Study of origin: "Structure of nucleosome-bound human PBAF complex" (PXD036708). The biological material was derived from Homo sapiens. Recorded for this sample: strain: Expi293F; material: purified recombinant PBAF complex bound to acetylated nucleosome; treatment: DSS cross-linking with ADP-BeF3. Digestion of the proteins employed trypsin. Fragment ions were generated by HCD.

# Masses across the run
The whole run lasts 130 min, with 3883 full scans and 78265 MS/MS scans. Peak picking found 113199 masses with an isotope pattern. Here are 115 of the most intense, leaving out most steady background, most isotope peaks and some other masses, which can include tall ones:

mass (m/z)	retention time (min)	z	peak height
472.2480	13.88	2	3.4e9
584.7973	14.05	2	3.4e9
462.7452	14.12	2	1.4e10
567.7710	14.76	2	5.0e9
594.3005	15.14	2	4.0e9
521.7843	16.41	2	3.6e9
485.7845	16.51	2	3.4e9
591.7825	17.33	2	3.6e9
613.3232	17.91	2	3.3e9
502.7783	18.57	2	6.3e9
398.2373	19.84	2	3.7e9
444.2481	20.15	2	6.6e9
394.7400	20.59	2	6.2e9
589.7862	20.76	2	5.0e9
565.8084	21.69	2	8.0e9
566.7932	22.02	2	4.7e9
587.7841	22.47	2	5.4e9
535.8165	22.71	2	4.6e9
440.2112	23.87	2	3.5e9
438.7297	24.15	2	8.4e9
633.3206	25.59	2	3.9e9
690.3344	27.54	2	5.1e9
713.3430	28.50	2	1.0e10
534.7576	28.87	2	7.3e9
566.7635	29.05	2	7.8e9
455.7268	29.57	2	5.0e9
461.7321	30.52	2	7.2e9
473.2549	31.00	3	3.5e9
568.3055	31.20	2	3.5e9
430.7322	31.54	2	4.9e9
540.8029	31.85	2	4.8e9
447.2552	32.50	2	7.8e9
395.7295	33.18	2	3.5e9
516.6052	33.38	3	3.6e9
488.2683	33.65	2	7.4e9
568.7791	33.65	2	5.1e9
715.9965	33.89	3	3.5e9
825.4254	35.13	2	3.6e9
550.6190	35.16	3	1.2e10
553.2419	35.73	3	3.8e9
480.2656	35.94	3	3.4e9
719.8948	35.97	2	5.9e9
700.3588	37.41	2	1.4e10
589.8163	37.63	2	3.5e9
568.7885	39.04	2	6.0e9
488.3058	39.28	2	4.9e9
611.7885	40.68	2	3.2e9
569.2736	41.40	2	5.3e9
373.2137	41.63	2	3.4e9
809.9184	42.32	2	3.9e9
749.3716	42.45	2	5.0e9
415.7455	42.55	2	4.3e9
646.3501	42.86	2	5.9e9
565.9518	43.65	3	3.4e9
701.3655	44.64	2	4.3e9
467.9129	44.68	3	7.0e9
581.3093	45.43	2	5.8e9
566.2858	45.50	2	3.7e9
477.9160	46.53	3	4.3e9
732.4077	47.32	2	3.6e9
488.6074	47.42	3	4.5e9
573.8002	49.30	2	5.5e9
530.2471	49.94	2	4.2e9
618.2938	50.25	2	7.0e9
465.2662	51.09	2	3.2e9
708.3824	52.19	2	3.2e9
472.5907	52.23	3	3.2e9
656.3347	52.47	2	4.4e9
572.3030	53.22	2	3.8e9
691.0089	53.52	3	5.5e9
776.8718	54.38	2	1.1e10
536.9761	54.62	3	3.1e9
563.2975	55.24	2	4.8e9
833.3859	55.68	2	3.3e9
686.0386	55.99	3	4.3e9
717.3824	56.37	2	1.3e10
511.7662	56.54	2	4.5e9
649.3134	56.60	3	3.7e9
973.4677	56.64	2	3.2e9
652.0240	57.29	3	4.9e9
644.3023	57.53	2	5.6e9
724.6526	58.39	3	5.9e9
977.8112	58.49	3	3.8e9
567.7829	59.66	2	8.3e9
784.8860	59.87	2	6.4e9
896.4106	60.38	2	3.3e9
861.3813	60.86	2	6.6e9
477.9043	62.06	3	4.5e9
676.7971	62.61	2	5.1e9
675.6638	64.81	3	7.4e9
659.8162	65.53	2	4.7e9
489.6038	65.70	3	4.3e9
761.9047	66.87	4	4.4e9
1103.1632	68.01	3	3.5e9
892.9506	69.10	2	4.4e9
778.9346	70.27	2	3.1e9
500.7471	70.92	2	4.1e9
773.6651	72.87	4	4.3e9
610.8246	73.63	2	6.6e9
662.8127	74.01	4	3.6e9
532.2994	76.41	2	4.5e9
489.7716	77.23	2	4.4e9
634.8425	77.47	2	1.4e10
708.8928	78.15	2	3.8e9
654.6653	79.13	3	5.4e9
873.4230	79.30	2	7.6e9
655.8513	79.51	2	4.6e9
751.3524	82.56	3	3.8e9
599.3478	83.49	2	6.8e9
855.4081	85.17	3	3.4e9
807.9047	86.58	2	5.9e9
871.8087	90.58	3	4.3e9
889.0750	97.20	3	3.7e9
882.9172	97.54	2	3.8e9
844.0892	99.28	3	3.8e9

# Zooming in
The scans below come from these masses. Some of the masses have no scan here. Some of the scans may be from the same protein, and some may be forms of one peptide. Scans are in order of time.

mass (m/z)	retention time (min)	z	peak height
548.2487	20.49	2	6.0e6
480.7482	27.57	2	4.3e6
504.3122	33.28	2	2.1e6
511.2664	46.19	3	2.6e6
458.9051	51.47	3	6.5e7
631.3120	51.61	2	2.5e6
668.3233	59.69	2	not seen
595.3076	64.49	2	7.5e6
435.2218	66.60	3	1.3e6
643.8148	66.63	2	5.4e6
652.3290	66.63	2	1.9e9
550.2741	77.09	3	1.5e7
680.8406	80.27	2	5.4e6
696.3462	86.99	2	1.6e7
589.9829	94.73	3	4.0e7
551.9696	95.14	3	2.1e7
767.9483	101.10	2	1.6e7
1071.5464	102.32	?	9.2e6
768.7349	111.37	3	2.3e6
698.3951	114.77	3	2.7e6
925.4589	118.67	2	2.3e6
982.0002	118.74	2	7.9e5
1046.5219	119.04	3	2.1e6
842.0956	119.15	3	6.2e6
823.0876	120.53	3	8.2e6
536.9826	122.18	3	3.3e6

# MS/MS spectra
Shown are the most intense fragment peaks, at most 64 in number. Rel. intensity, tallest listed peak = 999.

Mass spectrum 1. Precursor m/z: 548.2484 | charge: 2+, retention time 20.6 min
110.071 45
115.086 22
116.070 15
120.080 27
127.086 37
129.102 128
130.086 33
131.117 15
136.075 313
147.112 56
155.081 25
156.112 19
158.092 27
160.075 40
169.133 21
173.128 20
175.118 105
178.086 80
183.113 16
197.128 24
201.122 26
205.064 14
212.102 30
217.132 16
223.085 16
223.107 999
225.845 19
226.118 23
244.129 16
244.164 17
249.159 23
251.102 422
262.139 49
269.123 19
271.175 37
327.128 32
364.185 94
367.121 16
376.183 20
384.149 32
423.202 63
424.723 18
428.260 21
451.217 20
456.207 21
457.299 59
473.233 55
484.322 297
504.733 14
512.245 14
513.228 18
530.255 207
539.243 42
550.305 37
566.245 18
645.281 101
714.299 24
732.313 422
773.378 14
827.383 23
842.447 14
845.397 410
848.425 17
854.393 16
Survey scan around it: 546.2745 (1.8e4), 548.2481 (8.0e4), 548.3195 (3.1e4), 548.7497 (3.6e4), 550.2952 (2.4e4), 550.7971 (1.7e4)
Fragment annotation: 147.112 is y1 | 262.139 is y2 | 376.183 is y3 | 473.233 is y4 | 530.255 is y5 | 645.281 is y6 | 732.313 is y7 | 845.397 is y8 | 423.202 is y8++ | 504.733 is y9++ | 251.102 is b2 | 364.185 is b3 | 451.217 is b4 | 566.245 is b5 | 129.102 is y1-H2O | 130.086 is y1-NH3 | 244.129 is y2-H2O | 456.207 is y4-NH3 | 512.245 is y5-H2O | 513.228 is y5-NH3 | 714.299 is y7-H2O | 827.383 is y8-H2O | 223.107 is a2 | 539.243 is precursor-H2O++ | 127.086 is int(GP-CO) | 155.081 is int(GP) | 173.128 is int(LS-CO) | 183.113 is int(LS-H2O) | 201.122 is int(LS) | 212.102 is int(PN) | 269.123 is int(GPN) | 327.128 is int(PND) | 384.149 is int(DGPN) | 136.075 is Imm-Y
Best candidate: SYLSDGPNDK, probability 99%
Source protein: Importin subunit alpha-5 (KPNA1, P52294) (or a close relative)

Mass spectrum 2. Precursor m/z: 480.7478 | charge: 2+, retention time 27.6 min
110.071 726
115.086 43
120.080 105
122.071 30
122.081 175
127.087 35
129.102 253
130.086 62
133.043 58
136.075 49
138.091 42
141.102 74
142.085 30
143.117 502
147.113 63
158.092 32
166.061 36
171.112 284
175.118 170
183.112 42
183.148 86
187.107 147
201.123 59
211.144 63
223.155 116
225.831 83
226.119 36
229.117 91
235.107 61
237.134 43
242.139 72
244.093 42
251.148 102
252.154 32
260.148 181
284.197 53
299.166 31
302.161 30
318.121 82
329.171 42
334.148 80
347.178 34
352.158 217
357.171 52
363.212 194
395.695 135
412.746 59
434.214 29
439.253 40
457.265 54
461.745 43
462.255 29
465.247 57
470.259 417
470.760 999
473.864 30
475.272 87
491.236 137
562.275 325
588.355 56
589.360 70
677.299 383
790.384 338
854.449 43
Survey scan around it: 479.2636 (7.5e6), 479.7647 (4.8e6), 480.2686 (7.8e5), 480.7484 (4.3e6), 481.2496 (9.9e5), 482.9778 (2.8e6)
Fragment annotation: 175.118 is y1 | 434.214 is y3 | 491.236 is y4 | 562.275 is y5 | 677.299 is y6 | 790.384 is y7 | 395.695 is y7++ | 171.112 is b2 | 284.197 is b3 | 470.259 is b5 | 158.092 is y1-NH3 | 318.121 is y2-NH3 | 143.117 is a2 | 244.093 is int(DAG) | 133.043 is Imm-C(cam)
Best candidate: AVIDAGVC(+57.02)R, probability 99%
Source protein: Importin subunit alpha-5 (KPNA1, P52294)

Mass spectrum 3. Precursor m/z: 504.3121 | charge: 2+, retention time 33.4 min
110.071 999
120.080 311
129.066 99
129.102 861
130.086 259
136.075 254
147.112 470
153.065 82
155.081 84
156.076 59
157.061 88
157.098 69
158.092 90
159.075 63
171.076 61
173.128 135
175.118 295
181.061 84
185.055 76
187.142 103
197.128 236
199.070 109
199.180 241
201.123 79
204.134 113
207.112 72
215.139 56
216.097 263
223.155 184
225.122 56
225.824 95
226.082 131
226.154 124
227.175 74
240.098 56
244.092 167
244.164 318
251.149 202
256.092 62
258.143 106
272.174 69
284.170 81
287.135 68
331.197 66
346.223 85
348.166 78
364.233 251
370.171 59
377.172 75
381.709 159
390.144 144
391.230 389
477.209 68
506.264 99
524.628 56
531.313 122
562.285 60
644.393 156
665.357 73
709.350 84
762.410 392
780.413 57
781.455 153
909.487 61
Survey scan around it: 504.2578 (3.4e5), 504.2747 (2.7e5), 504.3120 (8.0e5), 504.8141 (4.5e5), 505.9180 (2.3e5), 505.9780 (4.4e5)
Fragment annotation: 147.112 is y1 | 244.164 is y2 | 331.197 is y3 | 531.313 is y5 | 644.393 is y6 | 781.455 is y7 | 391.230 is y7++ | 227.175 is b2 | 364.233 is b3 | 129.102 is y1-H2O | 130.086 is y1-NH3 | 226.154 is y2-H2O | 346.223 is b3-H2O | 199.180 is a2 | 110.071 is Imm-H
Best candidate: LLHLLSSPK, probability 99%
Source protein: Importin subunit alpha-5 (KPNA1, P52294) (or a close relative)

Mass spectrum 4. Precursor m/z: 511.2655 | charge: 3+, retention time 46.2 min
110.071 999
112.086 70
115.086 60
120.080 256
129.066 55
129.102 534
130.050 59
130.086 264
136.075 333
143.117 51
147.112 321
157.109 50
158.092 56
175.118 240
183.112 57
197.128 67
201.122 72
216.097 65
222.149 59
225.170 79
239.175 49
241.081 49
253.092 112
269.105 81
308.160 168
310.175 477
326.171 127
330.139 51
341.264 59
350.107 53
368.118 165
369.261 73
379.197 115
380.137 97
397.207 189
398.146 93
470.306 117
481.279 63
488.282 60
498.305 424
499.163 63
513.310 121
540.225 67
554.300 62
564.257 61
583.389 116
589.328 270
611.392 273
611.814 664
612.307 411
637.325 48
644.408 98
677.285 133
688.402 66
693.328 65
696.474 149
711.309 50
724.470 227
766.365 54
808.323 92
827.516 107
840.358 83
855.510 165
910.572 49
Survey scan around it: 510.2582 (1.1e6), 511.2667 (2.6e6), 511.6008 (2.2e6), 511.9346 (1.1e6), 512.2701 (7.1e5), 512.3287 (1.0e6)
Fragment annotation: 147.112 is y1 | 310.175 is y2 | 540.225 is y4 | 677.285 is y5 | 808.323 is y6 | 369.261 is b3 | 498.305 is b4 | 611.392 is b5 | 724.470 is b6 | 855.510 is b7 | 554.300 is b9++ | 611.814 is b10++ | 129.102 is y1-H2O | 130.086 is y1-NH3 | 330.139 is y5-H2O++ | 481.279 is b4-NH3 | 341.264 is a3 | 470.306 is a4 | 583.389 is a5 | 696.474 is a6 | 827.516 is a7 | 253.092 is int(HN(+0.98)) | 269.105 is int(MH) | 368.118 is int(HN(+0.98)D) | 499.163 is int(MHN(+0.98)D) | 110.071 is Imm-H | 112.086 is Imm-R-NH3 | 136.075 is Imm-Y
Best candidate: RLVELLMHN(+0.98)DYK, probability 98%
Source protein: Importin subunit alpha-5 (KPNA1, P52294) (or a close relative)

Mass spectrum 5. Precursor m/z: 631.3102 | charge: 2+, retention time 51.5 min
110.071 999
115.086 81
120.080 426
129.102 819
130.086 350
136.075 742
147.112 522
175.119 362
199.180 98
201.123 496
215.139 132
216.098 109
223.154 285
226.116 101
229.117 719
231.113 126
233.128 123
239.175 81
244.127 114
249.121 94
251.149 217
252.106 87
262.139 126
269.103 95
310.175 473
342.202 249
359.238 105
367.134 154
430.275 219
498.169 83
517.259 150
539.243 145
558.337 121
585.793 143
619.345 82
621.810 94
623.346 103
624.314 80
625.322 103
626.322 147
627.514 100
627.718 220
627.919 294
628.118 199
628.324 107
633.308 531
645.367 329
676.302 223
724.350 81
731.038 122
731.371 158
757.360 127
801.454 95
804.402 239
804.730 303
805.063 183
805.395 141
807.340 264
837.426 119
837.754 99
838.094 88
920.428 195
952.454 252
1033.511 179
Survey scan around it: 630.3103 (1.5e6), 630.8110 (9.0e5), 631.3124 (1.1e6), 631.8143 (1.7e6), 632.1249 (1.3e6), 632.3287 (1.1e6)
Fragment annotation: 147.112 is y1 | 310.175 is y2 | 539.243 is y4 | 676.302 is y5 | 807.340 is y6 | 920.428 is y7 | 1033.511 is y8 | 517.259 is y8++ | 229.117 is b2 | 342.202 is b3 | 837.426 is b7 | 952.454 is b8 | 129.102 is y1-H2O | 130.086 is y1-NH3 | 201.123 is a2 | 367.134 is int(HND) | 110.071 is Imm-H | 136.075 is Imm-Y
Best candidate: VELLMHNDYK, probability 99%
Source protein: Importin subunit alpha-5 (KPNA1, P52294) (or a close relative)

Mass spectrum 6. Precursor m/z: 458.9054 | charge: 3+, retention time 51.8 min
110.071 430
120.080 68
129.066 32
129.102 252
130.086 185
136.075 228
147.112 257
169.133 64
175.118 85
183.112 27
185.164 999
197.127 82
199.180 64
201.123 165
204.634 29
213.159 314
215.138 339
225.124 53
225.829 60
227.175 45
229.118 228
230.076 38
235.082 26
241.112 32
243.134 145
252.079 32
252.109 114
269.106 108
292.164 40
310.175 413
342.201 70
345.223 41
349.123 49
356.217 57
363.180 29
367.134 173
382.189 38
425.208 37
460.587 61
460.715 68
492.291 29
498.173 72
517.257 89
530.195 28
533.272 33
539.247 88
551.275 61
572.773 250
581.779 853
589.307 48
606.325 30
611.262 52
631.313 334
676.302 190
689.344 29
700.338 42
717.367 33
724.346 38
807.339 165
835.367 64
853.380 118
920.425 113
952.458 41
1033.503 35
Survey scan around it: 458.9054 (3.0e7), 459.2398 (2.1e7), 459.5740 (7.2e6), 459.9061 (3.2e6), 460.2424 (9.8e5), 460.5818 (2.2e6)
Against scan 5, this peptide measures about 113.09 Da heavier. Recurring here: scan 5's y1, y2, y4, y5, y6, y7, y8 and y8++. Shifted by that mass: that scan's b2 to 342.201 (b3 here).
Fragment annotation: 147.112 is y1 | 310.175 is y2 | 539.247 is y4 | 676.302 is y5 | 807.339 is y6 | 920.425 is y7 | 460.715 is y7++ | 1033.503 is y8 | 517.257 is y8++ | 581.779 is y9++ | 631.313 is y10++ | 213.159 is b2 | 342.201 is b3 | 533.272 is b9++ | 129.102 is y1-H2O | 130.086 is y1-NH3 | 292.164 is y2-H2O | 572.773 is y9-H2O++ | 185.164 is a2 | 199.180 is int(LL-CO) | 201.123 is int(VE-CO) | 215.138 is int(EL-CO) | 225.124 is int(EL-H2O) | 227.175 is int(LL) | 229.118 is int(VE) | 230.076 is int(ND) | 241.112 is int(MH-CO) | 243.134 is int(EL) | 252.109 is int(HN) | 269.106 is int(MH) | 356.217 is int(ELL) | 367.134 is int(HND) | 382.189 is int(LMH) | 498.173 is int(MHND) | 530.195 is int(HNDY) | 110.071 is Imm-H | 136.075 is Imm-Y
Best candidate: LVELLMHNDYK, probability 99%
Source protein: Importin subunit alpha-5 (KPNA1, P52294) (or a close relative)

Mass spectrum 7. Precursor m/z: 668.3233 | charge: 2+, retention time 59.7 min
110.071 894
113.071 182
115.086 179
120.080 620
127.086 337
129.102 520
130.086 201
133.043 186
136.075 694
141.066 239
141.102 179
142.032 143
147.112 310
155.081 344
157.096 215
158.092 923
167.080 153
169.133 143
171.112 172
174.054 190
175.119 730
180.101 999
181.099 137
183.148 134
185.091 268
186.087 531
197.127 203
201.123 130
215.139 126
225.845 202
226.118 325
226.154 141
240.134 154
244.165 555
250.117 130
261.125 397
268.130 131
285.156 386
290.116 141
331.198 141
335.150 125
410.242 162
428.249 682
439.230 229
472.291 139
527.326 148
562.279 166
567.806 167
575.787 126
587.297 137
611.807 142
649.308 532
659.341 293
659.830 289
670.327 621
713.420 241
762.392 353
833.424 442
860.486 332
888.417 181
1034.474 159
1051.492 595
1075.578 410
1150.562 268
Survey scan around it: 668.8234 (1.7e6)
Fragment annotation: 175.119 is y1 | 335.150 is y2 | 562.279 is y4 | 649.308 is y5 | 762.392 is y6 | 833.424 is y7 | 1051.492 is y8 | 1150.562 is y9 | 575.787 is y9++ | 186.087 is b2 | 285.156 is b3 | 888.417 is b8 | 1034.474 is y8-NH3 | 268.130 is b3-NH3 | 670.327 is b6-NH3 | 158.092 is a2 | 428.249 is int(LSNL) | 133.043 is Imm-C(cam)
Best candidate: NAVW(+31.99)ALSNLC(+57.02)R, probability 90%
Source protein: Importin subunit alpha-5 (KPNA1, P52294) (or a close relative)

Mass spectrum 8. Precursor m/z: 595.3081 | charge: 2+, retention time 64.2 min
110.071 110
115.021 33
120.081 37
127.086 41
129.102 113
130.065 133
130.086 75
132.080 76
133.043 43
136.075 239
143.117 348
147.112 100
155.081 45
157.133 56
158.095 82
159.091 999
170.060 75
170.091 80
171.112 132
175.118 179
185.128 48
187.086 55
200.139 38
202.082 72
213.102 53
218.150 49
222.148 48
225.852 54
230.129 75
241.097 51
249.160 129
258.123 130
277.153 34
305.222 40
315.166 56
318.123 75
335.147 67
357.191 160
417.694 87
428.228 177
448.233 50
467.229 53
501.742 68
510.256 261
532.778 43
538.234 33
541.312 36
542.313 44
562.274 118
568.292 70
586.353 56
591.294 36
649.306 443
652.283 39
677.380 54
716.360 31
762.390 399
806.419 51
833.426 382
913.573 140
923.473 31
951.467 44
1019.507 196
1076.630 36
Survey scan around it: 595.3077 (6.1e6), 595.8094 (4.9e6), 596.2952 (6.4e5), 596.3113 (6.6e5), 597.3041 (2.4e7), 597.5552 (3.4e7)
Relative to scan 7, the neutral mass is about 146.03 Da lighter. The peaks in common include scan 7's y1, y2, y4, y5, y6 and y7.
Fragment annotation: 175.118 is y1 | 335.147 is y2 | 448.233 is y3 | 562.274 is y4 | 649.306 is y5 | 762.390 is y6 | 833.426 is y7 | 1019.507 is y8 | 510.256 is y8++ | 171.112 is b2 | 357.191 is b3 | 428.228 is b4 | 541.312 is b5 | 318.123 is y2-NH3 | 501.742 is y8-NH3++ | 143.117 is a2 | 157.133 is int(AL-CO) | 185.128 is int(AL) | 202.082 is int(SN) | 230.129 is int(WA-CO) | 258.123 is int(WA) | 315.166 is int(LSN) | 133.043 is Imm-C(cam) | 159.091 is Imm-W
Best candidate: AVWALSNLC(+57.02)R, probability 99%
Source protein: Importin subunit alpha-5 (KPNA1, P52294) (or a close relative)

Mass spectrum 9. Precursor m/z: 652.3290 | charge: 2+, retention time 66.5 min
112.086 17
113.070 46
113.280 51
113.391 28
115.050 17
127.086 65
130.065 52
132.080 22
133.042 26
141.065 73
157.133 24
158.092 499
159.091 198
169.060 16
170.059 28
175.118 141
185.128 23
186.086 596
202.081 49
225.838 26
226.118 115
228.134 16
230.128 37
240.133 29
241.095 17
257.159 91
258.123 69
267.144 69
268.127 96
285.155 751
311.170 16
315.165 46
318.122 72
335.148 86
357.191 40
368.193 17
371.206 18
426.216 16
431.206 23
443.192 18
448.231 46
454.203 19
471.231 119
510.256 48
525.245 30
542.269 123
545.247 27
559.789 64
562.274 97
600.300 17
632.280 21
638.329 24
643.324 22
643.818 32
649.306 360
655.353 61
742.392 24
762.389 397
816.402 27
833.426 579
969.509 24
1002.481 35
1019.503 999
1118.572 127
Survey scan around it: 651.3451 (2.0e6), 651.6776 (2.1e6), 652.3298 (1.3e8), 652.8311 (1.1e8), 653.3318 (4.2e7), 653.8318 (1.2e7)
Compared with scan 7, the neutral mass is about 31.99 Da lighter. Recurring here: scan 7's b2, b3, y1, y2, y4, y5, y6 and y7. Shifted by that mass, divided by the ion's charge: that scan's y8 to 1019.503, y9 to 1118.572, y9++ to 559.789.
Fragment annotation: 175.118 is y1 | 335.148 is y2 | 448.231 is y3 | 562.274 is y4 | 649.306 is y5 | 762.389 is y6 | 833.426 is y7 | 1019.503 is y8 | 510.256 is y8++ | 1118.572 is y9 | 559.789 is y9++ | 186.086 is b2 | 285.155 is b3 | 471.231 is b4 | 542.269 is b5 | 655.353 is b6 | 742.392 is b7 | 969.509 is b9 | 318.122 is y2-NH3 | 431.206 is y3-NH3 | 545.247 is y4-NH3 | 632.280 is y5-NH3 | 816.402 is y7-NH3 | 1002.481 is y8-NH3 | 169.060 is b2-NH3 | 267.144 is b3-H2O | 268.127 is b3-NH3 | 454.203 is b4-NH3 | 525.245 is b5-NH3 | 638.329 is b6-NH3 | 158.092 is a2 | 257.159 is a3 | 643.324 is precursor-H2O++ | 643.818 is precursor-NH3++ | 157.133 is int(AL-CO) | 185.128 is int(AL) | 202.081 is int(SN) | 228.134 is int(NL) | 230.128 is int(WA-CO) | 258.123 is int(WA) | 315.165 is int(LSN) | 357.191 is int(AVW) | 371.206 is int(WAL) | 112.086 is Imm-R-NH3 | 133.042 is Imm-C(cam) | 159.091 is Imm-W
Best candidate: NAVWALSNLC(+57.02)R, probability 99%
Source protein: Importin subunit alpha-5 (KPNA1, P52294) (or a close relative)

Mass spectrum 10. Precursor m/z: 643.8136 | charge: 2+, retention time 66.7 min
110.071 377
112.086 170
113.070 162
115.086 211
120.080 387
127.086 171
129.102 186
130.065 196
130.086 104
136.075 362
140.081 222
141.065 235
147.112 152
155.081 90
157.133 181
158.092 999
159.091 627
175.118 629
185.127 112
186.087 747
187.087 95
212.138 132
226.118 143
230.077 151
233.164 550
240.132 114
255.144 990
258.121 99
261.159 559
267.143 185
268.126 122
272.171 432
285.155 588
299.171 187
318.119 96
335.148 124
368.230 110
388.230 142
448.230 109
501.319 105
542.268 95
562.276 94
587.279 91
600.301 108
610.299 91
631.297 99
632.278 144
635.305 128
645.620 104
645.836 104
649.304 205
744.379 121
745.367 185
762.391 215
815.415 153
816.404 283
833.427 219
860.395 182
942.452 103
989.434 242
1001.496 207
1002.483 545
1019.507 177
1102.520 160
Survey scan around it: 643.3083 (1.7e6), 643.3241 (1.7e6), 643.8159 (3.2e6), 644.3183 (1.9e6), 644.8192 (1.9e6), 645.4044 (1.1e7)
Fragment annotation: no ion series assigned
Best candidate: no reliable match

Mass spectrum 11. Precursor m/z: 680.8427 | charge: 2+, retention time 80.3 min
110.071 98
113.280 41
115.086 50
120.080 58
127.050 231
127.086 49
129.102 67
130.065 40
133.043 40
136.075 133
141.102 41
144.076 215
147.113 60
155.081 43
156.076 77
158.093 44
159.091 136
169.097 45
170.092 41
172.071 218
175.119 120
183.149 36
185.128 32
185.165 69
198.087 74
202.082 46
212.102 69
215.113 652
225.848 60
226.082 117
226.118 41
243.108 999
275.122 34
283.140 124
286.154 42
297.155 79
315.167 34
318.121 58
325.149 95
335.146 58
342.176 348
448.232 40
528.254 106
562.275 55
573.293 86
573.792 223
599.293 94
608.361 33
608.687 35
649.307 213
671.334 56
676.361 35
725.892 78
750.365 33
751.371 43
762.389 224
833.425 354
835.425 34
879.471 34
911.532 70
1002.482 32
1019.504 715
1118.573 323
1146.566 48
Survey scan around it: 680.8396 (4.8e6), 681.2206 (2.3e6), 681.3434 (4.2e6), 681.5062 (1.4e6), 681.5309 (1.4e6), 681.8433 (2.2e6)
Against scan 9, the neutral mass is about 57.03 Da heavier. Recurring here: scan 9's y2, y3, y4, y5, y6, y7, y8 and y9. Shifted by that mass: scan 9's b2 to 243.108, b3 to 342.176, b4 to 528.254, b5 to 599.293.
Fragment annotation: 175.119 is y1 | 335.146 is y2 | 448.232 is y3 | 562.275 is y4 | 649.307 is y5 | 762.389 is y6 | 833.425 is y7 | 1019.504 is y8 | 1118.573 is y9 | 172.071 is b1 | 243.108 is b2 | 342.176 is b3 | 528.254 is b4 | 599.293 is b5 | 158.093 is y1-NH3 | 318.121 is y2-NH3 | 1002.482 is y8-NH3 | 226.082 is b2-NH3 | 325.149 is b3-NH3 | 144.076 is a1 | 215.113 is a2 | 185.128 is int(AL) | 202.082 is int(SN) | 286.154 is int(VW) | 297.155 is int(LSN-H2O) | 315.167 is int(LSN) | 133.043 is Imm-C(cam) | 159.091 is Imm-W
Best candidate: (+57.02)-NAVWALSNLC(+57.02)R, probability 85%
Source protein: Importin subunit alpha-5 (KPNA1, P52294) (or a close relative)

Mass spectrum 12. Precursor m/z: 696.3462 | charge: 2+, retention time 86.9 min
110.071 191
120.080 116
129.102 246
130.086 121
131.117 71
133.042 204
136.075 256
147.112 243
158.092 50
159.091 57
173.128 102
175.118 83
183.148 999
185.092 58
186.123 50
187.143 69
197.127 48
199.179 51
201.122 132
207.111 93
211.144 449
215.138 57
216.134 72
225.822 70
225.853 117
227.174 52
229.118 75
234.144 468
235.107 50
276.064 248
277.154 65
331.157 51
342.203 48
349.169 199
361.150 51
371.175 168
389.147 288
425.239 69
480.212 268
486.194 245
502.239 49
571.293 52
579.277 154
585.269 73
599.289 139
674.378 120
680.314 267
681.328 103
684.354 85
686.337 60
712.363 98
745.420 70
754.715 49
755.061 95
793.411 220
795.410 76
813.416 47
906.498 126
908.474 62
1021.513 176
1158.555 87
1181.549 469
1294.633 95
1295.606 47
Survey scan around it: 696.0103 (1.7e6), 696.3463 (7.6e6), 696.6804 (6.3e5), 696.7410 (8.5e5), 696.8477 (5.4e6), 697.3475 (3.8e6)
Fragment annotation: 147.112 is y1 | 234.144 is y2 | 349.169 is y3 | 480.212 is y4 | 579.277 is y5 | 793.411 is y7 | 906.498 is y8 | 1021.513 is y9 | 1181.549 is y10 | 1294.633 is y11 | 211.144 is b2 | 371.175 is b3 | 486.194 is b4 | 599.289 is b5 | 712.363 is b6 | 813.416 is b7 | 1158.555 is b10 | 129.102 is y1-H2O | 130.086 is y1-NH3 | 216.134 is y2-H2O | 331.157 is y3-H2O | 795.410 is b7-H2O | 183.148 is a2 | 571.293 is a5 | 173.128 is int(TV-CO) | 187.143 is int(LT-CO) | 197.127 is int(LT-H2O) | 199.179 is int(LL-CO) | 201.122 is int(TV) | 215.138 is int(LT) | 227.174 is int(LL) | 229.118 is int(DL) | 276.064 is int(C(+57.02)D) | 342.203 is int(DLL) | 389.147 is int(LC(+57.02)D) | 133.042 is Imm-C(cam)
Best candidate: PLC(+57.02)DLLTVMDSK, probability 99%
Source protein: Importin subunit alpha-5 (KPNA1, P52294) (or a close relative)

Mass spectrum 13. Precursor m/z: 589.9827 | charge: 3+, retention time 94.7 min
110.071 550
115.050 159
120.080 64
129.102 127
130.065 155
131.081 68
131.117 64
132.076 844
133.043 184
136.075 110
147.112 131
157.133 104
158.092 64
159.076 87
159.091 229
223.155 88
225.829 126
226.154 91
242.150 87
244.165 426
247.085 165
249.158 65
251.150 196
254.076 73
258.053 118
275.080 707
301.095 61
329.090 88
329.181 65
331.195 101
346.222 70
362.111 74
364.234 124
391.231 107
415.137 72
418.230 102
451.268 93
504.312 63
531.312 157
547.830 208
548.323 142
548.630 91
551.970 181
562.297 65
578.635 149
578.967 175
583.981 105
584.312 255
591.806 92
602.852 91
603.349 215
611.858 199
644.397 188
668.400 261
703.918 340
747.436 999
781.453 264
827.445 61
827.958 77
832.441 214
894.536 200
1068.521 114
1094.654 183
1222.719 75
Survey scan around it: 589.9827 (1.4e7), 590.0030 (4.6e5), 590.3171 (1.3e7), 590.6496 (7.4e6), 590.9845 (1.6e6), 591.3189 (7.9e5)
Compared with scan 3, the neutral mass is about 760.32 Da heavier. Shared peaks include scan 3's y1, y2, y3, y5, y6, y7 and y7++.
Fragment annotation: 147.112 is y1 | 244.165 is y2 | 331.195 is y3 | 418.230 is y4 | 531.312 is y5 | 644.397 is y6 | 781.453 is y7 | 391.231 is y7++ | 894.536 is y8 | 504.312 is y9++ | 1094.654 is y10 | 547.830 is y10++ | 1222.719 is y11 | 611.858 is y11++ | 668.400 is y12++ | 703.918 is y13++ | 747.436 is y14++ | 827.445 is y15++ | 551.970 is y15+++ | 275.080 is b2 | 362.111 is b3 | 129.102 is y1-H2O | 226.154 is y2-H2O | 602.852 is y11-H2O++ | 603.349 is y11-NH3++ | 258.053 is b2-NH3 | 415.137 is b4-H2O | 247.085 is a2 | 583.981 is precursor-H2O+++ | 584.312 is precursor-NH3+++ | 131.081 is int(SA-CO) | 159.076 is int(SA) | 223.155 is int(LH-CO) | 242.150 is int(LQ) | 251.150 is int(LH) | 329.181 is int(LQS) | 364.234 is int(LLH) | 451.268 is int(SLLH) | 110.071 is Imm-H | 133.043 is Imm-C(cam)
Best candidate: NC(+57.02)SALQSLLHLLSSPK, probability 99%
Source protein: Importin subunit alpha-5 (KPNA1, P52294)

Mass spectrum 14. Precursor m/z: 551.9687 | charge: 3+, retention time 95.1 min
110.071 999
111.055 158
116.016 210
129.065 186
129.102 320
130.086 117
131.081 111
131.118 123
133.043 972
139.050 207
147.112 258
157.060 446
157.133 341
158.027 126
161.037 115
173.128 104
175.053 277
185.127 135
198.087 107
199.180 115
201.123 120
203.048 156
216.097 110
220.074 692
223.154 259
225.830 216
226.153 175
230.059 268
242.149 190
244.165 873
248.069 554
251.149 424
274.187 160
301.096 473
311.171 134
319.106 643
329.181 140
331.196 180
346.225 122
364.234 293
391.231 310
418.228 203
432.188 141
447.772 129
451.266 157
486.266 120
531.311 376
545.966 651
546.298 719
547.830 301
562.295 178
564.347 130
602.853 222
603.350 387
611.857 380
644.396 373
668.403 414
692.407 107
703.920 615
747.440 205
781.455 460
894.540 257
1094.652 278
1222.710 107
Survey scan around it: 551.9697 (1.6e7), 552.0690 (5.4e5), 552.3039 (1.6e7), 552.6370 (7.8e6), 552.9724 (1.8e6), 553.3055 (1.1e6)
Against scan 13, this peptide measures about 114.04 Da lighter. Shared peaks include scan 13's y8, y10, y10++, y11, y11++, y12++, y13++ and y14++. Shifted by that mass: that scan's b3 to 248.069 (b2 here).
Fragment annotation: 147.112 is y1 | 244.165 is y2 | 331.196 is y3 | 418.228 is y4 | 531.311 is y5 | 644.396 is y6 | 781.455 is y7 | 391.231 is y7++ | 894.540 is y8 | 447.772 is y8++ | 1094.652 is y10 | 547.830 is y10++ | 1222.710 is y11 | 611.857 is y11++ | 668.403 is y12++ | 703.920 is y13++ | 747.440 is y14++ | 248.069 is b2 | 319.106 is b3 | 432.188 is b4 | 562.295 is b10++ | 129.102 is y1-H2O | 130.086 is y1-NH3 | 226.153 is y2-H2O | 602.853 is y11-H2O++ | 603.350 is y11-NH3++ | 230.059 is b2-H2O | 301.096 is b3-H2O | 133.043 is a1 | 220.074 is a2 | 545.966 is precursor-H2O+++ | 546.298 is precursor-NH3+++ | 157.133 is int(AL-CO) | 173.128 is int(SL-CO) | 185.127 is int(AL) | 198.087 is int(QS-H2O) | 201.123 is int(SL) | 216.097 is int(QS) | 223.154 is int(LH-CO) | 242.149 is int(LQ) | 251.149 is int(LH) | 311.171 is int(LQS-H2O) | 329.181 is int(LQS) | 364.234 is int(LLH) | 451.266 is int(SLLH) | 110.071 is Imm-H
Best candidate: C(+57.02)SALQSLLHLLSSPK, probability 99%
Source protein: Importin subunit alpha-5 (KPNA1, P52294)

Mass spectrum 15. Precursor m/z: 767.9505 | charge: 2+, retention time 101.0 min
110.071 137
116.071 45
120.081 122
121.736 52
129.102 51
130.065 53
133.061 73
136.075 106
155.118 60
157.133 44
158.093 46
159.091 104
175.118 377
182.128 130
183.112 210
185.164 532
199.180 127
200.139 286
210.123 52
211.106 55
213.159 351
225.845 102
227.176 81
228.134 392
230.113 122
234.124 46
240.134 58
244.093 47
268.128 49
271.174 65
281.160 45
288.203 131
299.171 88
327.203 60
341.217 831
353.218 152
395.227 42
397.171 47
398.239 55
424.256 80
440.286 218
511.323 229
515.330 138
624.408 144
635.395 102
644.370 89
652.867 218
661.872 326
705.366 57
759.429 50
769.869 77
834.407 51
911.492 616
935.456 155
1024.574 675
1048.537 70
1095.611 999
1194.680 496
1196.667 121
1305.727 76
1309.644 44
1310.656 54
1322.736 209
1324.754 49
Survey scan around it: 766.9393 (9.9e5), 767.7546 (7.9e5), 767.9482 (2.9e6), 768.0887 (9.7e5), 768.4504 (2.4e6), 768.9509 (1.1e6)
Fragment annotation: 175.118 is y1 | 288.203 is y2 | 515.330 is y4 | 644.370 is y5 | 911.492 is y8 | 1024.574 is y9 | 1095.611 is y10 | 1194.680 is y11 | 1322.736 is y12 | 661.872 is y12++ | 213.159 is b2 | 341.217 is b3 | 440.286 is b4 | 511.323 is b5 | 624.408 is b6 | 158.093 is y1-NH3 | 271.174 is y2-NH3 | 652.867 is y12-H2O++ | 185.164 is a2 | 759.429 is precursor-NH3++ | 183.112 is int(LN(-17.03)-CO) | 199.180 is int(IL-CO) | 200.139 is int(VQ-CO) | 211.106 is int(LN(-17.03)) | 227.176 is int(IL) | 228.134 is int(VQ) | 244.093 is int(EN) | 268.128 is int(LN(-17.03)G) | 299.171 is int(QVA) | 327.203 is int(VQV) | 397.171 is int(N(-17.03)GLE) | 398.239 is int(VQVA)
Best candidate: IVQVALN(-17.03)GLENILR, probability 70%
Source protein: Importin subunit alpha-5 (KPNA1, P52294) (or a close relative), if the peptide is right

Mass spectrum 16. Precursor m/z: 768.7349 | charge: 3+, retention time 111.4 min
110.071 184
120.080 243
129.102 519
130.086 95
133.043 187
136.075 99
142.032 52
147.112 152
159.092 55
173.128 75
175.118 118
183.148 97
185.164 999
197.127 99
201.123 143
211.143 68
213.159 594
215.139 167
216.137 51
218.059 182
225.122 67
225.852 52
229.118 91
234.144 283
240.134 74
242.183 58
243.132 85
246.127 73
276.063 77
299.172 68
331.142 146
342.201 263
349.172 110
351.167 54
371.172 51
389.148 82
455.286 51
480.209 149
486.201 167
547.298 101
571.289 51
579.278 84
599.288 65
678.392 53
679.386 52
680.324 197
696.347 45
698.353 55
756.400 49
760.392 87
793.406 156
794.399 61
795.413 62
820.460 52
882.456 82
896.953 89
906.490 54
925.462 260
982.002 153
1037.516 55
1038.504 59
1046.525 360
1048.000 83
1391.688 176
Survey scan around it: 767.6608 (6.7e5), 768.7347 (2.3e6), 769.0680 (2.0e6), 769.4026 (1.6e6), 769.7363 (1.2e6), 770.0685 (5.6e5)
Against scan 12, the neutral mass is about 912.51 Da heavier. Recurring here: that scan's y1, y2, y3, y4, y5, y7 and y8.
Fragment annotation: 147.112 is y1 | 234.144 is y2 | 349.172 is y3 | 480.209 is y4 | 579.278 is y5 | 680.324 is y6 | 793.406 is y7 | 906.490 is y8 | 1391.688 is y12 | 696.347 is y12++ | 760.392 is y13++ | 896.953 is y15++ | 925.462 is y16++ | 982.002 is y17++ | 1046.525 is y18++ | 213.159 is b2 | 342.201 is b3 | 455.286 is b4 | 756.400 is b13++ | 129.102 is y1-H2O | 130.086 is y1-NH3 | 216.137 is y2-H2O | 1037.516 is y18-H2O++ | 185.164 is a2 | 173.128 is int(TV-CO) | 183.148 is int(PL-CO) | 197.127 is int(LT-H2O) | 201.123 is int(TV) | 211.143 is int(PL) | 215.139 is int(LT) | 218.059 is int(GC(+57.02)) | 225.122 is int(EL-H2O) | 229.118 is int(VE) | 242.183 is int(IK) | 243.132 is int(EL) | 276.063 is int(C(+57.02)D) | 331.142 is int(LGC(+57.02)) | 371.172 is int(PLC(+57.02)) | 389.148 is int(LC(+57.02)D) | 486.201 is int(PLC(+57.02)D) | 133.043 is Imm-C(cam)
Best candidate: LVELGC(+57.02)IKPLC(+57.02)DLLTVMDSK, probability 99%
Source protein: Importin subunit alpha-5 (KPNA1, P52294)

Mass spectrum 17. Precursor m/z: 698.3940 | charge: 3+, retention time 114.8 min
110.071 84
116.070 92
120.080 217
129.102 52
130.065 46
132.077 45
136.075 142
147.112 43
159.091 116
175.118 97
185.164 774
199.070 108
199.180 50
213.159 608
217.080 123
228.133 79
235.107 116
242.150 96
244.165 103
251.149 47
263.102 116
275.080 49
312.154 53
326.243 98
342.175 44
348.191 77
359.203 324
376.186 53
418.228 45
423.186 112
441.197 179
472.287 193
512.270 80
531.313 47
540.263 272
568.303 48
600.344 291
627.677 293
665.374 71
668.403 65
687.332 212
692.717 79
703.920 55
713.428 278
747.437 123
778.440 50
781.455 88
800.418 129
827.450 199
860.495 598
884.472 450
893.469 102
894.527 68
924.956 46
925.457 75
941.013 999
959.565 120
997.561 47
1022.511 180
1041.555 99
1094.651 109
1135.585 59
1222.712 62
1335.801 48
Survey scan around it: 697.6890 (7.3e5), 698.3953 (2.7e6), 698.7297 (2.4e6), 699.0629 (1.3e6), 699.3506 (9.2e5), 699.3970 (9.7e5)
Relative to scan 13, this peptide measures about 325.23 Da heavier. Shared peaks include that scan's y5, y7, y10, y11, y12++, y13++, y14++ and y15++.
Fragment annotation: 147.112 is y1 | 244.165 is y2 | 418.228 is y4 | 531.313 is y5 | 781.455 is y7 | 1094.651 is y10 | 1222.712 is y11 | 1335.801 is y12 | 668.403 is y12++ | 703.920 is y13++ | 747.437 is y14++ | 827.450 is y15++ | 884.472 is y16++ | 941.013 is y17++ | 627.677 is y17+++ | 997.561 is y18++ | 665.374 is y18+++ | 213.159 is b2 | 326.243 is b3 | 129.102 is y1-H2O | 185.164 is a2 | 692.717 is precursor-NH3+++ | 228.133 is int(LN) | 242.150 is int(LQ) | 251.149 is int(LH) | 275.080 is int(NC(+57.02)) | 110.071 is Imm-H
Best candidate: VILNC(+57.02)SALQSLLHLLSSPK, probability 99%
Source protein: Importin subunit alpha-5 (KPNA1, P52294)

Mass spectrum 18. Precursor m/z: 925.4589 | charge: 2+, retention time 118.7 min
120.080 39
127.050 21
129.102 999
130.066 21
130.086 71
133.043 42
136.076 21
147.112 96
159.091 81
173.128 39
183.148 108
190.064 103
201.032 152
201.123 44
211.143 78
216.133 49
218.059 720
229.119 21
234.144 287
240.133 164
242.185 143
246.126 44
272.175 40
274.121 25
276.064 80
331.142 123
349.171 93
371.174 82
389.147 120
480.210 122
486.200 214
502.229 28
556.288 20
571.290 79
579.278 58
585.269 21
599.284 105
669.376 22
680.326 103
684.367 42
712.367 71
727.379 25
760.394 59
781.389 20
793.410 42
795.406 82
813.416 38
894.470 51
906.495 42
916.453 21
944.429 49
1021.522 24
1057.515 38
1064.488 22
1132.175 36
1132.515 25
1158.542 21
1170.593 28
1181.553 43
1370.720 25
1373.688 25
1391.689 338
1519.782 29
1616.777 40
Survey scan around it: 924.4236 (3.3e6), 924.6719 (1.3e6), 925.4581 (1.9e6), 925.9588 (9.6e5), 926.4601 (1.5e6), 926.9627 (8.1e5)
Compared with scan 16, this peptide measures about 454.28 Da lighter. Recurring here: that scan's y3, y4, y5, y6, y7, y8, y12 and y13++.
Fragment annotation: 147.112 is y1 | 234.144 is y2 | 349.171 is y3 | 480.210 is y4 | 579.278 is y5 | 680.326 is y6 | 793.410 is y7 | 906.495 is y8 | 1021.522 is y9 | 1181.553 is y10 | 1391.689 is y12 | 1519.782 is y13 | 760.394 is y13++ | 218.059 is b2 | 331.142 is b3 | 556.288 is b5 | 669.376 is b6 | 944.429 is b8 | 1057.515 is b9 | 1170.593 is b10 | 1370.720 is b12 | 1616.777 is b14 | 129.102 is y1-H2O | 130.086 is y1-NH3 | 216.133 is y2-H2O | 1373.688 is y12-H2O | 190.064 is a2 | 916.453 is precursor-H2O++ | 173.128 is int(TV-CO) | 183.148 is int(PL-CO) | 201.123 is int(TV) | 211.143 is int(PL) | 229.119 is int(DL) | 242.185 is int(IK) | 246.126 is int(C(+57.02)I-CO) | 274.121 is int(C(+57.02)I) | 276.064 is int(C(+57.02)D) | 371.174 is int(PLC(+57.02)) | 389.147 is int(LC(+57.02)D) | 486.200 is int(PLC(+57.02)D) | 502.229 is int(LC(+57.02)DL) | 599.284 is int(PLC(+57.02)DL) | 712.367 is int(PLC(+57.02)DLL) | 133.043 is Imm-C(cam)
Best candidate: GC(+57.02)IKPLC(+57.02)DLLTVMDSK, probability 99%
Source protein: Importin subunit alpha-5 (KPNA1, P52294) (or a close relative)

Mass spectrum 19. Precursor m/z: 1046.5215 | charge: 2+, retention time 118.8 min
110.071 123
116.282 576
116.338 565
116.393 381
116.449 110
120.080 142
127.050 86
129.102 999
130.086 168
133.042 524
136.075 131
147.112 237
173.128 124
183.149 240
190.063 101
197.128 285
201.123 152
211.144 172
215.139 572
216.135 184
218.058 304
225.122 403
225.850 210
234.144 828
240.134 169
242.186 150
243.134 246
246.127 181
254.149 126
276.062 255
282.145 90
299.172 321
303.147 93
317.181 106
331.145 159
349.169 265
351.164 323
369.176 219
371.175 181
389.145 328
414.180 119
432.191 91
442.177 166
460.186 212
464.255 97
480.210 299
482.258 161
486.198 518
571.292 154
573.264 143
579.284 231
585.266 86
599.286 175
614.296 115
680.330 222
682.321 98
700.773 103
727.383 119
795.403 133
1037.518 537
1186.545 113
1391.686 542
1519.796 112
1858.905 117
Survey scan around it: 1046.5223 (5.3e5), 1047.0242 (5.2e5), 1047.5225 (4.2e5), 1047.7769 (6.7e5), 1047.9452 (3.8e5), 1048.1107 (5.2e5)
Compared with scan 16, this peptide measures about 212.15 Da lighter. Recurring here: that scan's y1, y2, y3, y4, y5, y6 and y12. Moved by the same mass: that scan's b4 to 243.134 (b2 here).
Fragment annotation: 147.112 is y1 | 234.144 is y2 | 349.169 is y3 | 480.210 is y4 | 579.284 is y5 | 680.330 is y6 | 1391.686 is y12 | 1519.796 is y13 | 243.134 is b2 | 460.186 is b4 | 573.264 is b5 | 1186.545 is b10 | 1858.905 is b16 | 129.102 is y1-H2O | 130.086 is y1-NH3 | 216.135 is y2-H2O | 225.122 is b2-H2O | 282.145 is b3-H2O | 442.177 is b4-H2O | 585.266 is b10-NH3++ | 215.139 is a2 | 432.191 is a4 | 1037.518 is precursor-H2O++ | 331.145 is int(LGC(+57.02)) | 371.175 is int(PLC(+57.02)) | 389.145 is int(LC(+57.02)D) | 486.198 is int(PLC(+57.02)D) | 599.286 is int(PLC(+57.02)DL) | 133.042 is Imm-C(cam)
Best candidate: ELGC(+57.02)IKPLC(+57.02)DLLTVMDSK, probability 99%
Source protein: Importin subunit alpha-5 (KPNA1, P52294)

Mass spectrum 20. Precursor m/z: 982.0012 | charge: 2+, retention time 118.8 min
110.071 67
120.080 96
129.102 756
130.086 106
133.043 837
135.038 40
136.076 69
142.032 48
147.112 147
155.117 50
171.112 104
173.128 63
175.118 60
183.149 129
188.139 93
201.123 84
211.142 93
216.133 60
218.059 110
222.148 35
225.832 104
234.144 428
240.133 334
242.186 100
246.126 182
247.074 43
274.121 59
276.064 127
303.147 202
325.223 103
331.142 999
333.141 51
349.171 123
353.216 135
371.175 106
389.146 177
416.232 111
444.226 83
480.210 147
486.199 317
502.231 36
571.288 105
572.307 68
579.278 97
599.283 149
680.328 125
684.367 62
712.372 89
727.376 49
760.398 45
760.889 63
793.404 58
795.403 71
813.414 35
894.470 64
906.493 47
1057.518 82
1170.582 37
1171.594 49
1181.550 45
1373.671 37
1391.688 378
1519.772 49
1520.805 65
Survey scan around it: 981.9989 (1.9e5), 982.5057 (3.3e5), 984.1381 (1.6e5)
Against scan 18, this peptide measures about 113.08 Da heavier. Shared peaks include scan 18's y5, y6, y7, y8, y10, y12, y13 and y13++. Moved by the same mass: that scan's b2 to 331.142 (b3 here), b3 to 444.226 (b4 here), b8 to 1057.518 (b9 here).
Fragment annotation: 147.112 is y1 | 234.144 is y2 | 349.171 is y3 | 480.210 is y4 | 579.278 is y5 | 680.328 is y6 | 793.404 is y7 | 906.493 is y8 | 1181.550 is y10 | 1391.688 is y12 | 1519.772 is y13 | 760.398 is y13++ | 171.112 is b2 | 331.142 is b3 | 444.226 is b4 | 1057.518 is b9 | 129.102 is y1-H2O | 130.086 is y1-NH3 | 216.133 is y2-H2O | 1373.671 is y12-H2O | 303.147 is a3 | 416.232 is a4 | 371.175 is int(PLC(+57.02)) | 389.146 is int(LC(+57.02)D) | 486.199 is int(PLC(+57.02)D) | 502.231 is int(LC(+57.02)DL) | 599.283 is int(PLC(+57.02)DL) | 133.043 is Imm-C(cam)
Best candidate: LGC(+57.02)IKPLC(+57.02)DLLTVMDSK, probability 99%
Source protein: Importin subunit alpha-5 (KPNA1, P52294) (or a close relative)

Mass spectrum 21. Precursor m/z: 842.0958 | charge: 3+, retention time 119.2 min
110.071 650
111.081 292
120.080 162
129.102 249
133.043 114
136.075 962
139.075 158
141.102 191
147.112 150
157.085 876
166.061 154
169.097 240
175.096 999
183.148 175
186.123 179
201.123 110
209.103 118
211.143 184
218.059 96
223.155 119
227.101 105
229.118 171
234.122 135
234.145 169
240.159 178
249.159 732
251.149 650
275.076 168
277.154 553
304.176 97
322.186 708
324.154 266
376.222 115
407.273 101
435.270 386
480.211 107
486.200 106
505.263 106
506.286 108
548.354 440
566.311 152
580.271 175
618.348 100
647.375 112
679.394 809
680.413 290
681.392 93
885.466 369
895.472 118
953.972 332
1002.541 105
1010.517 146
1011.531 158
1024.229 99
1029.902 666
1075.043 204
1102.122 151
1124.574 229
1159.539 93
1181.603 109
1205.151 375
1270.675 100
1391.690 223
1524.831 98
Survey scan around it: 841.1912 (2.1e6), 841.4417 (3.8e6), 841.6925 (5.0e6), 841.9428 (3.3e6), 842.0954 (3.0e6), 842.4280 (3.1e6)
Fragment annotation: 147.112 is y1 | 234.145 is y2 | 480.211 is y4 | 1391.690 is y12 | 953.972 is y16++ | 1010.517 is y17++ | 1075.043 is y18++ | 1124.574 is y19++ | 277.154 is b2 | 376.222 is b3 | 505.263 is b4 | 618.348 is b5 | 129.102 is y1-H2O | 249.159 is a2 | 486.200 is int(PLC(+57.02)D) | 133.043 is Imm-C(cam) | 136.075 is Imm-Y
Best candidate: YLVELGC(+57.02)IK(+57.02)PLC(+57.02)DLLTVMDSK, probability 35%
Source protein: Importin subunit alpha-5 (KPNA1, P52294), if the peptide is right

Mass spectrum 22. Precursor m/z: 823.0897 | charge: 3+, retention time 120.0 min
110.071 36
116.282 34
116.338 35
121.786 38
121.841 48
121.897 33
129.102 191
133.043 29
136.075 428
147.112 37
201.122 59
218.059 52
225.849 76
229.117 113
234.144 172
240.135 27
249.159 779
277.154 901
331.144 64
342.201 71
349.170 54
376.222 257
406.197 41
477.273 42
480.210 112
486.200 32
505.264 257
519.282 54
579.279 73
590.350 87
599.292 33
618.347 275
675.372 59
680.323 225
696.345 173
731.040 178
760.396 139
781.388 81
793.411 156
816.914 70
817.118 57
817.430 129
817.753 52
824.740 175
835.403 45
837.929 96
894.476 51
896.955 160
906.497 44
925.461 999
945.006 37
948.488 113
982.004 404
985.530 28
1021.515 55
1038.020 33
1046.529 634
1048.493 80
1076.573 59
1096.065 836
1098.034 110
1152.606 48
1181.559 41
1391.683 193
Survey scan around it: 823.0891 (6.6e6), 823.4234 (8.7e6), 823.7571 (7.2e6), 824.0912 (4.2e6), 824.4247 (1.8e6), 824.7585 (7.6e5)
Relative to scan 16, this peptide measures about 163.06 Da heavier. The peaks in common include that scan's y8, y12, y12++, y13++, y15++, y16++, y17++ and y18++. Shifted by that mass, divided by the ion's charge: that scan's b2 to 376.222 (b3 here), b3 to 505.264 (b4 here), b4 to 618.347 (b5 here), b13++ to 837.929 (b14++ here).
Fragment annotation: 147.112 is y1 | 234.144 is y2 | 349.170 is y3 | 480.210 is y4 | 579.279 is y5 | 680.323 is y6 | 793.411 is y7 | 906.497 is y8 | 1021.515 is y9 | 1181.559 is y10 | 1391.683 is y12 | 696.345 is y12++ | 760.396 is y13++ | 896.955 is y15++ | 925.461 is y16++ | 982.004 is y17++ | 1046.529 is y18++ | 1096.065 is y19++ | 731.040 is y19+++ | 1152.606 is y20++ | 277.154 is b2 | 376.222 is b3 | 505.264 is b4 | 618.347 is b5 | 675.372 is b6 | 835.403 is b7 | 948.488 is b8 | 1076.573 is b9 | 781.388 is b13++ | 837.929 is b14++ | 894.476 is b15++ | 945.006 is b16++ | 129.102 is y1-H2O | 1038.020 is y18-NH3++ | 985.530 is b17-H2O++ | 249.159 is a2 | 590.350 is a5 | 201.122 is int(TV) | 218.059 is int(GC(+57.02)) | 229.117 is int(VE) | 331.144 is int(LGC(+57.02)) | 342.201 is int(LVE) | 486.200 is int(PLC(+57.02)D) | 133.043 is Imm-C(cam) | 136.075 is Imm-Y
Best candidate: YLVELGC(+57.02)IKPLC(+57.02)DLLTVMDSK, probability 99%
Source protein: Importin subunit alpha-5 (KPNA1, P52294)

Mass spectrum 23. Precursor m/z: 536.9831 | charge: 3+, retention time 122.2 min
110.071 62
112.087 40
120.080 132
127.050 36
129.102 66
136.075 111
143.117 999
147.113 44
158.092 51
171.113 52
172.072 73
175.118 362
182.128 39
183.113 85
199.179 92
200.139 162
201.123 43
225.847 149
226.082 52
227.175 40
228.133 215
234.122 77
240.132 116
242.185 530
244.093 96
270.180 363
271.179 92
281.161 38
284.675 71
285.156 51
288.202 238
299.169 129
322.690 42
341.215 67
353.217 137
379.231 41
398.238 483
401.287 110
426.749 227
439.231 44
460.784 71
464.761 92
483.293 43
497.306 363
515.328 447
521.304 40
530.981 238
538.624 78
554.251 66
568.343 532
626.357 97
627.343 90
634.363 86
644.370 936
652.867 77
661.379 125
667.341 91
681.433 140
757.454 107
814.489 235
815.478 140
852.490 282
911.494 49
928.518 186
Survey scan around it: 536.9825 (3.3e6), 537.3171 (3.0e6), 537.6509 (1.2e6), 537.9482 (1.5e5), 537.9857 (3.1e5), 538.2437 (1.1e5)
Fragment annotation: 175.118 is y1 | 288.202 is y2 | 401.287 is y3 | 515.328 is y4 | 644.370 is y5 | 322.690 is y5++ | 757.454 is y6 | 379.231 is y6++ | 928.518 is y8 | 464.761 is y8++ | 521.304 is y9++ | 171.113 is b1 | 270.180 is b2 | 398.238 is b3 | 497.306 is b4 | 568.343 is b5 | 681.433 is b6 | 852.490 is b8 | 158.092 is y1-NH3 | 271.179 is y2-NH3 | 626.357 is y5-H2O | 627.343 is y5-NH3 | 911.494 is y8-NH3 | 661.379 is y12-H2O++ | 143.117 is a1 | 242.185 is a2 | 530.981 is precursor-H2O+++ | 172.072 is int(NG) | 199.179 is int(IL-CO) | 200.139 is int(VQ-CO) | 226.082 is int(EN-H2O) | 227.175 is int(IL) | 228.133 is int(VQ) | 244.093 is int(EN) | 285.156 is int(LNG) | 299.169 is int(QVA) | 341.215 is int(NIL) | 112.087 is Imm-R-NH3
Best candidate: (+57.02)-IVQVALNGLENILR, probability 90%
Source protein: Importin subunit alpha-5 (KPNA1, P52294) (or a close relative)

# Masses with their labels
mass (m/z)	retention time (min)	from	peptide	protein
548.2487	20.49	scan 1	SYLSDGPNDK	KPNA1 (or a close relative)
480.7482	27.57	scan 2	AVIDAGVC(+57.02)R	KPNA1
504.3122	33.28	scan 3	LLHLLSSPK	KPNA1 (or a close relative)
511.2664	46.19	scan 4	RLVELLMHN(+0.98)DYK	KPNA1 (or a close relative)
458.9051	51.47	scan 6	LVELLMHNDYK	KPNA1 (or a close relative)
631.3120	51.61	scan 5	VELLMHNDYK	KPNA1 (or a close relative)
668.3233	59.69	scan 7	NAVW(+31.99)ALSNLC(+57.02)R	KPNA1 (or a close relative)
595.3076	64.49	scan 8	AVWALSNLC(+57.02)R	KPNA1 (or a close relative)
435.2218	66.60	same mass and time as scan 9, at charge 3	NAVWALSNLC(+57.02)R	KPNA1 (or a close relative)
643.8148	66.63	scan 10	unknown	-
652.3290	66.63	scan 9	NAVWALSNLC(+57.02)R	KPNA1 (or a close relative)
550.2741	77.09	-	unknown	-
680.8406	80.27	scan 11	(+57.02)-NAVWALSNLC(+57.02)R	KPNA1 (or a close relative)
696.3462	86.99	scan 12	PLC(+57.02)DLLTVMDSK	KPNA1 (or a close relative)
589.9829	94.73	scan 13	NC(+57.02)SALQSLLHLLSSPK	KPNA1
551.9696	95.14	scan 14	C(+57.02)SALQSLLHLLSSPK	KPNA1
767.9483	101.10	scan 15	IVQVALN(-17.03)GLENILR (uncertain)	KPNA1 (or a close relative), if the peptide is right
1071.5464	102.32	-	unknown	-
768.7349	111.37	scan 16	LVELGC(+57.02)IKPLC(+57.02)DLLTVMDSK	KPNA1
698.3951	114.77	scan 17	VILNC(+57.02)SALQSLLHLLSSPK	KPNA1
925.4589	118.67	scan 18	GC(+57.02)IKPLC(+57.02)DLLTVMDSK	KPNA1 (or a close relative)
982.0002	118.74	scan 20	LGC(+57.02)IKPLC(+57.02)DLLTVMDSK	KPNA1 (or a close relative)
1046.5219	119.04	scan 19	ELGC(+57.02)IKPLC(+57.02)DLLTVMDSK	KPNA1
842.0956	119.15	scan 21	YLVELGC(+57.02)IK(+57.02)PLC(+57.02)DLLTVMDSK (only a guess)	KPNA1, if the peptide is right
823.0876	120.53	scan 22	YLVELGC(+57.02)IKPLC(+57.02)DLLTVMDSK	KPNA1
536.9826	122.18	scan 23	(+57.02)-IVQVALNGLENILR	KPNA1 (or a close relative)

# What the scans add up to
- Scans 1, 2, 3, 4, 5, 6, 7, 8, 9, 11, 12, 13, 14, 16, 17, 18, 19, 20, 22 and 23: 18 peptides of Importin subunit alpha-5 (KPNA1, P52294). These scans cover residues 231-241, 279-288, 291-311, 333-351 and 418-452 of its 538 residues. 11 of the peptides could also come from a close relative. Scans 15 and 21 may belong here too.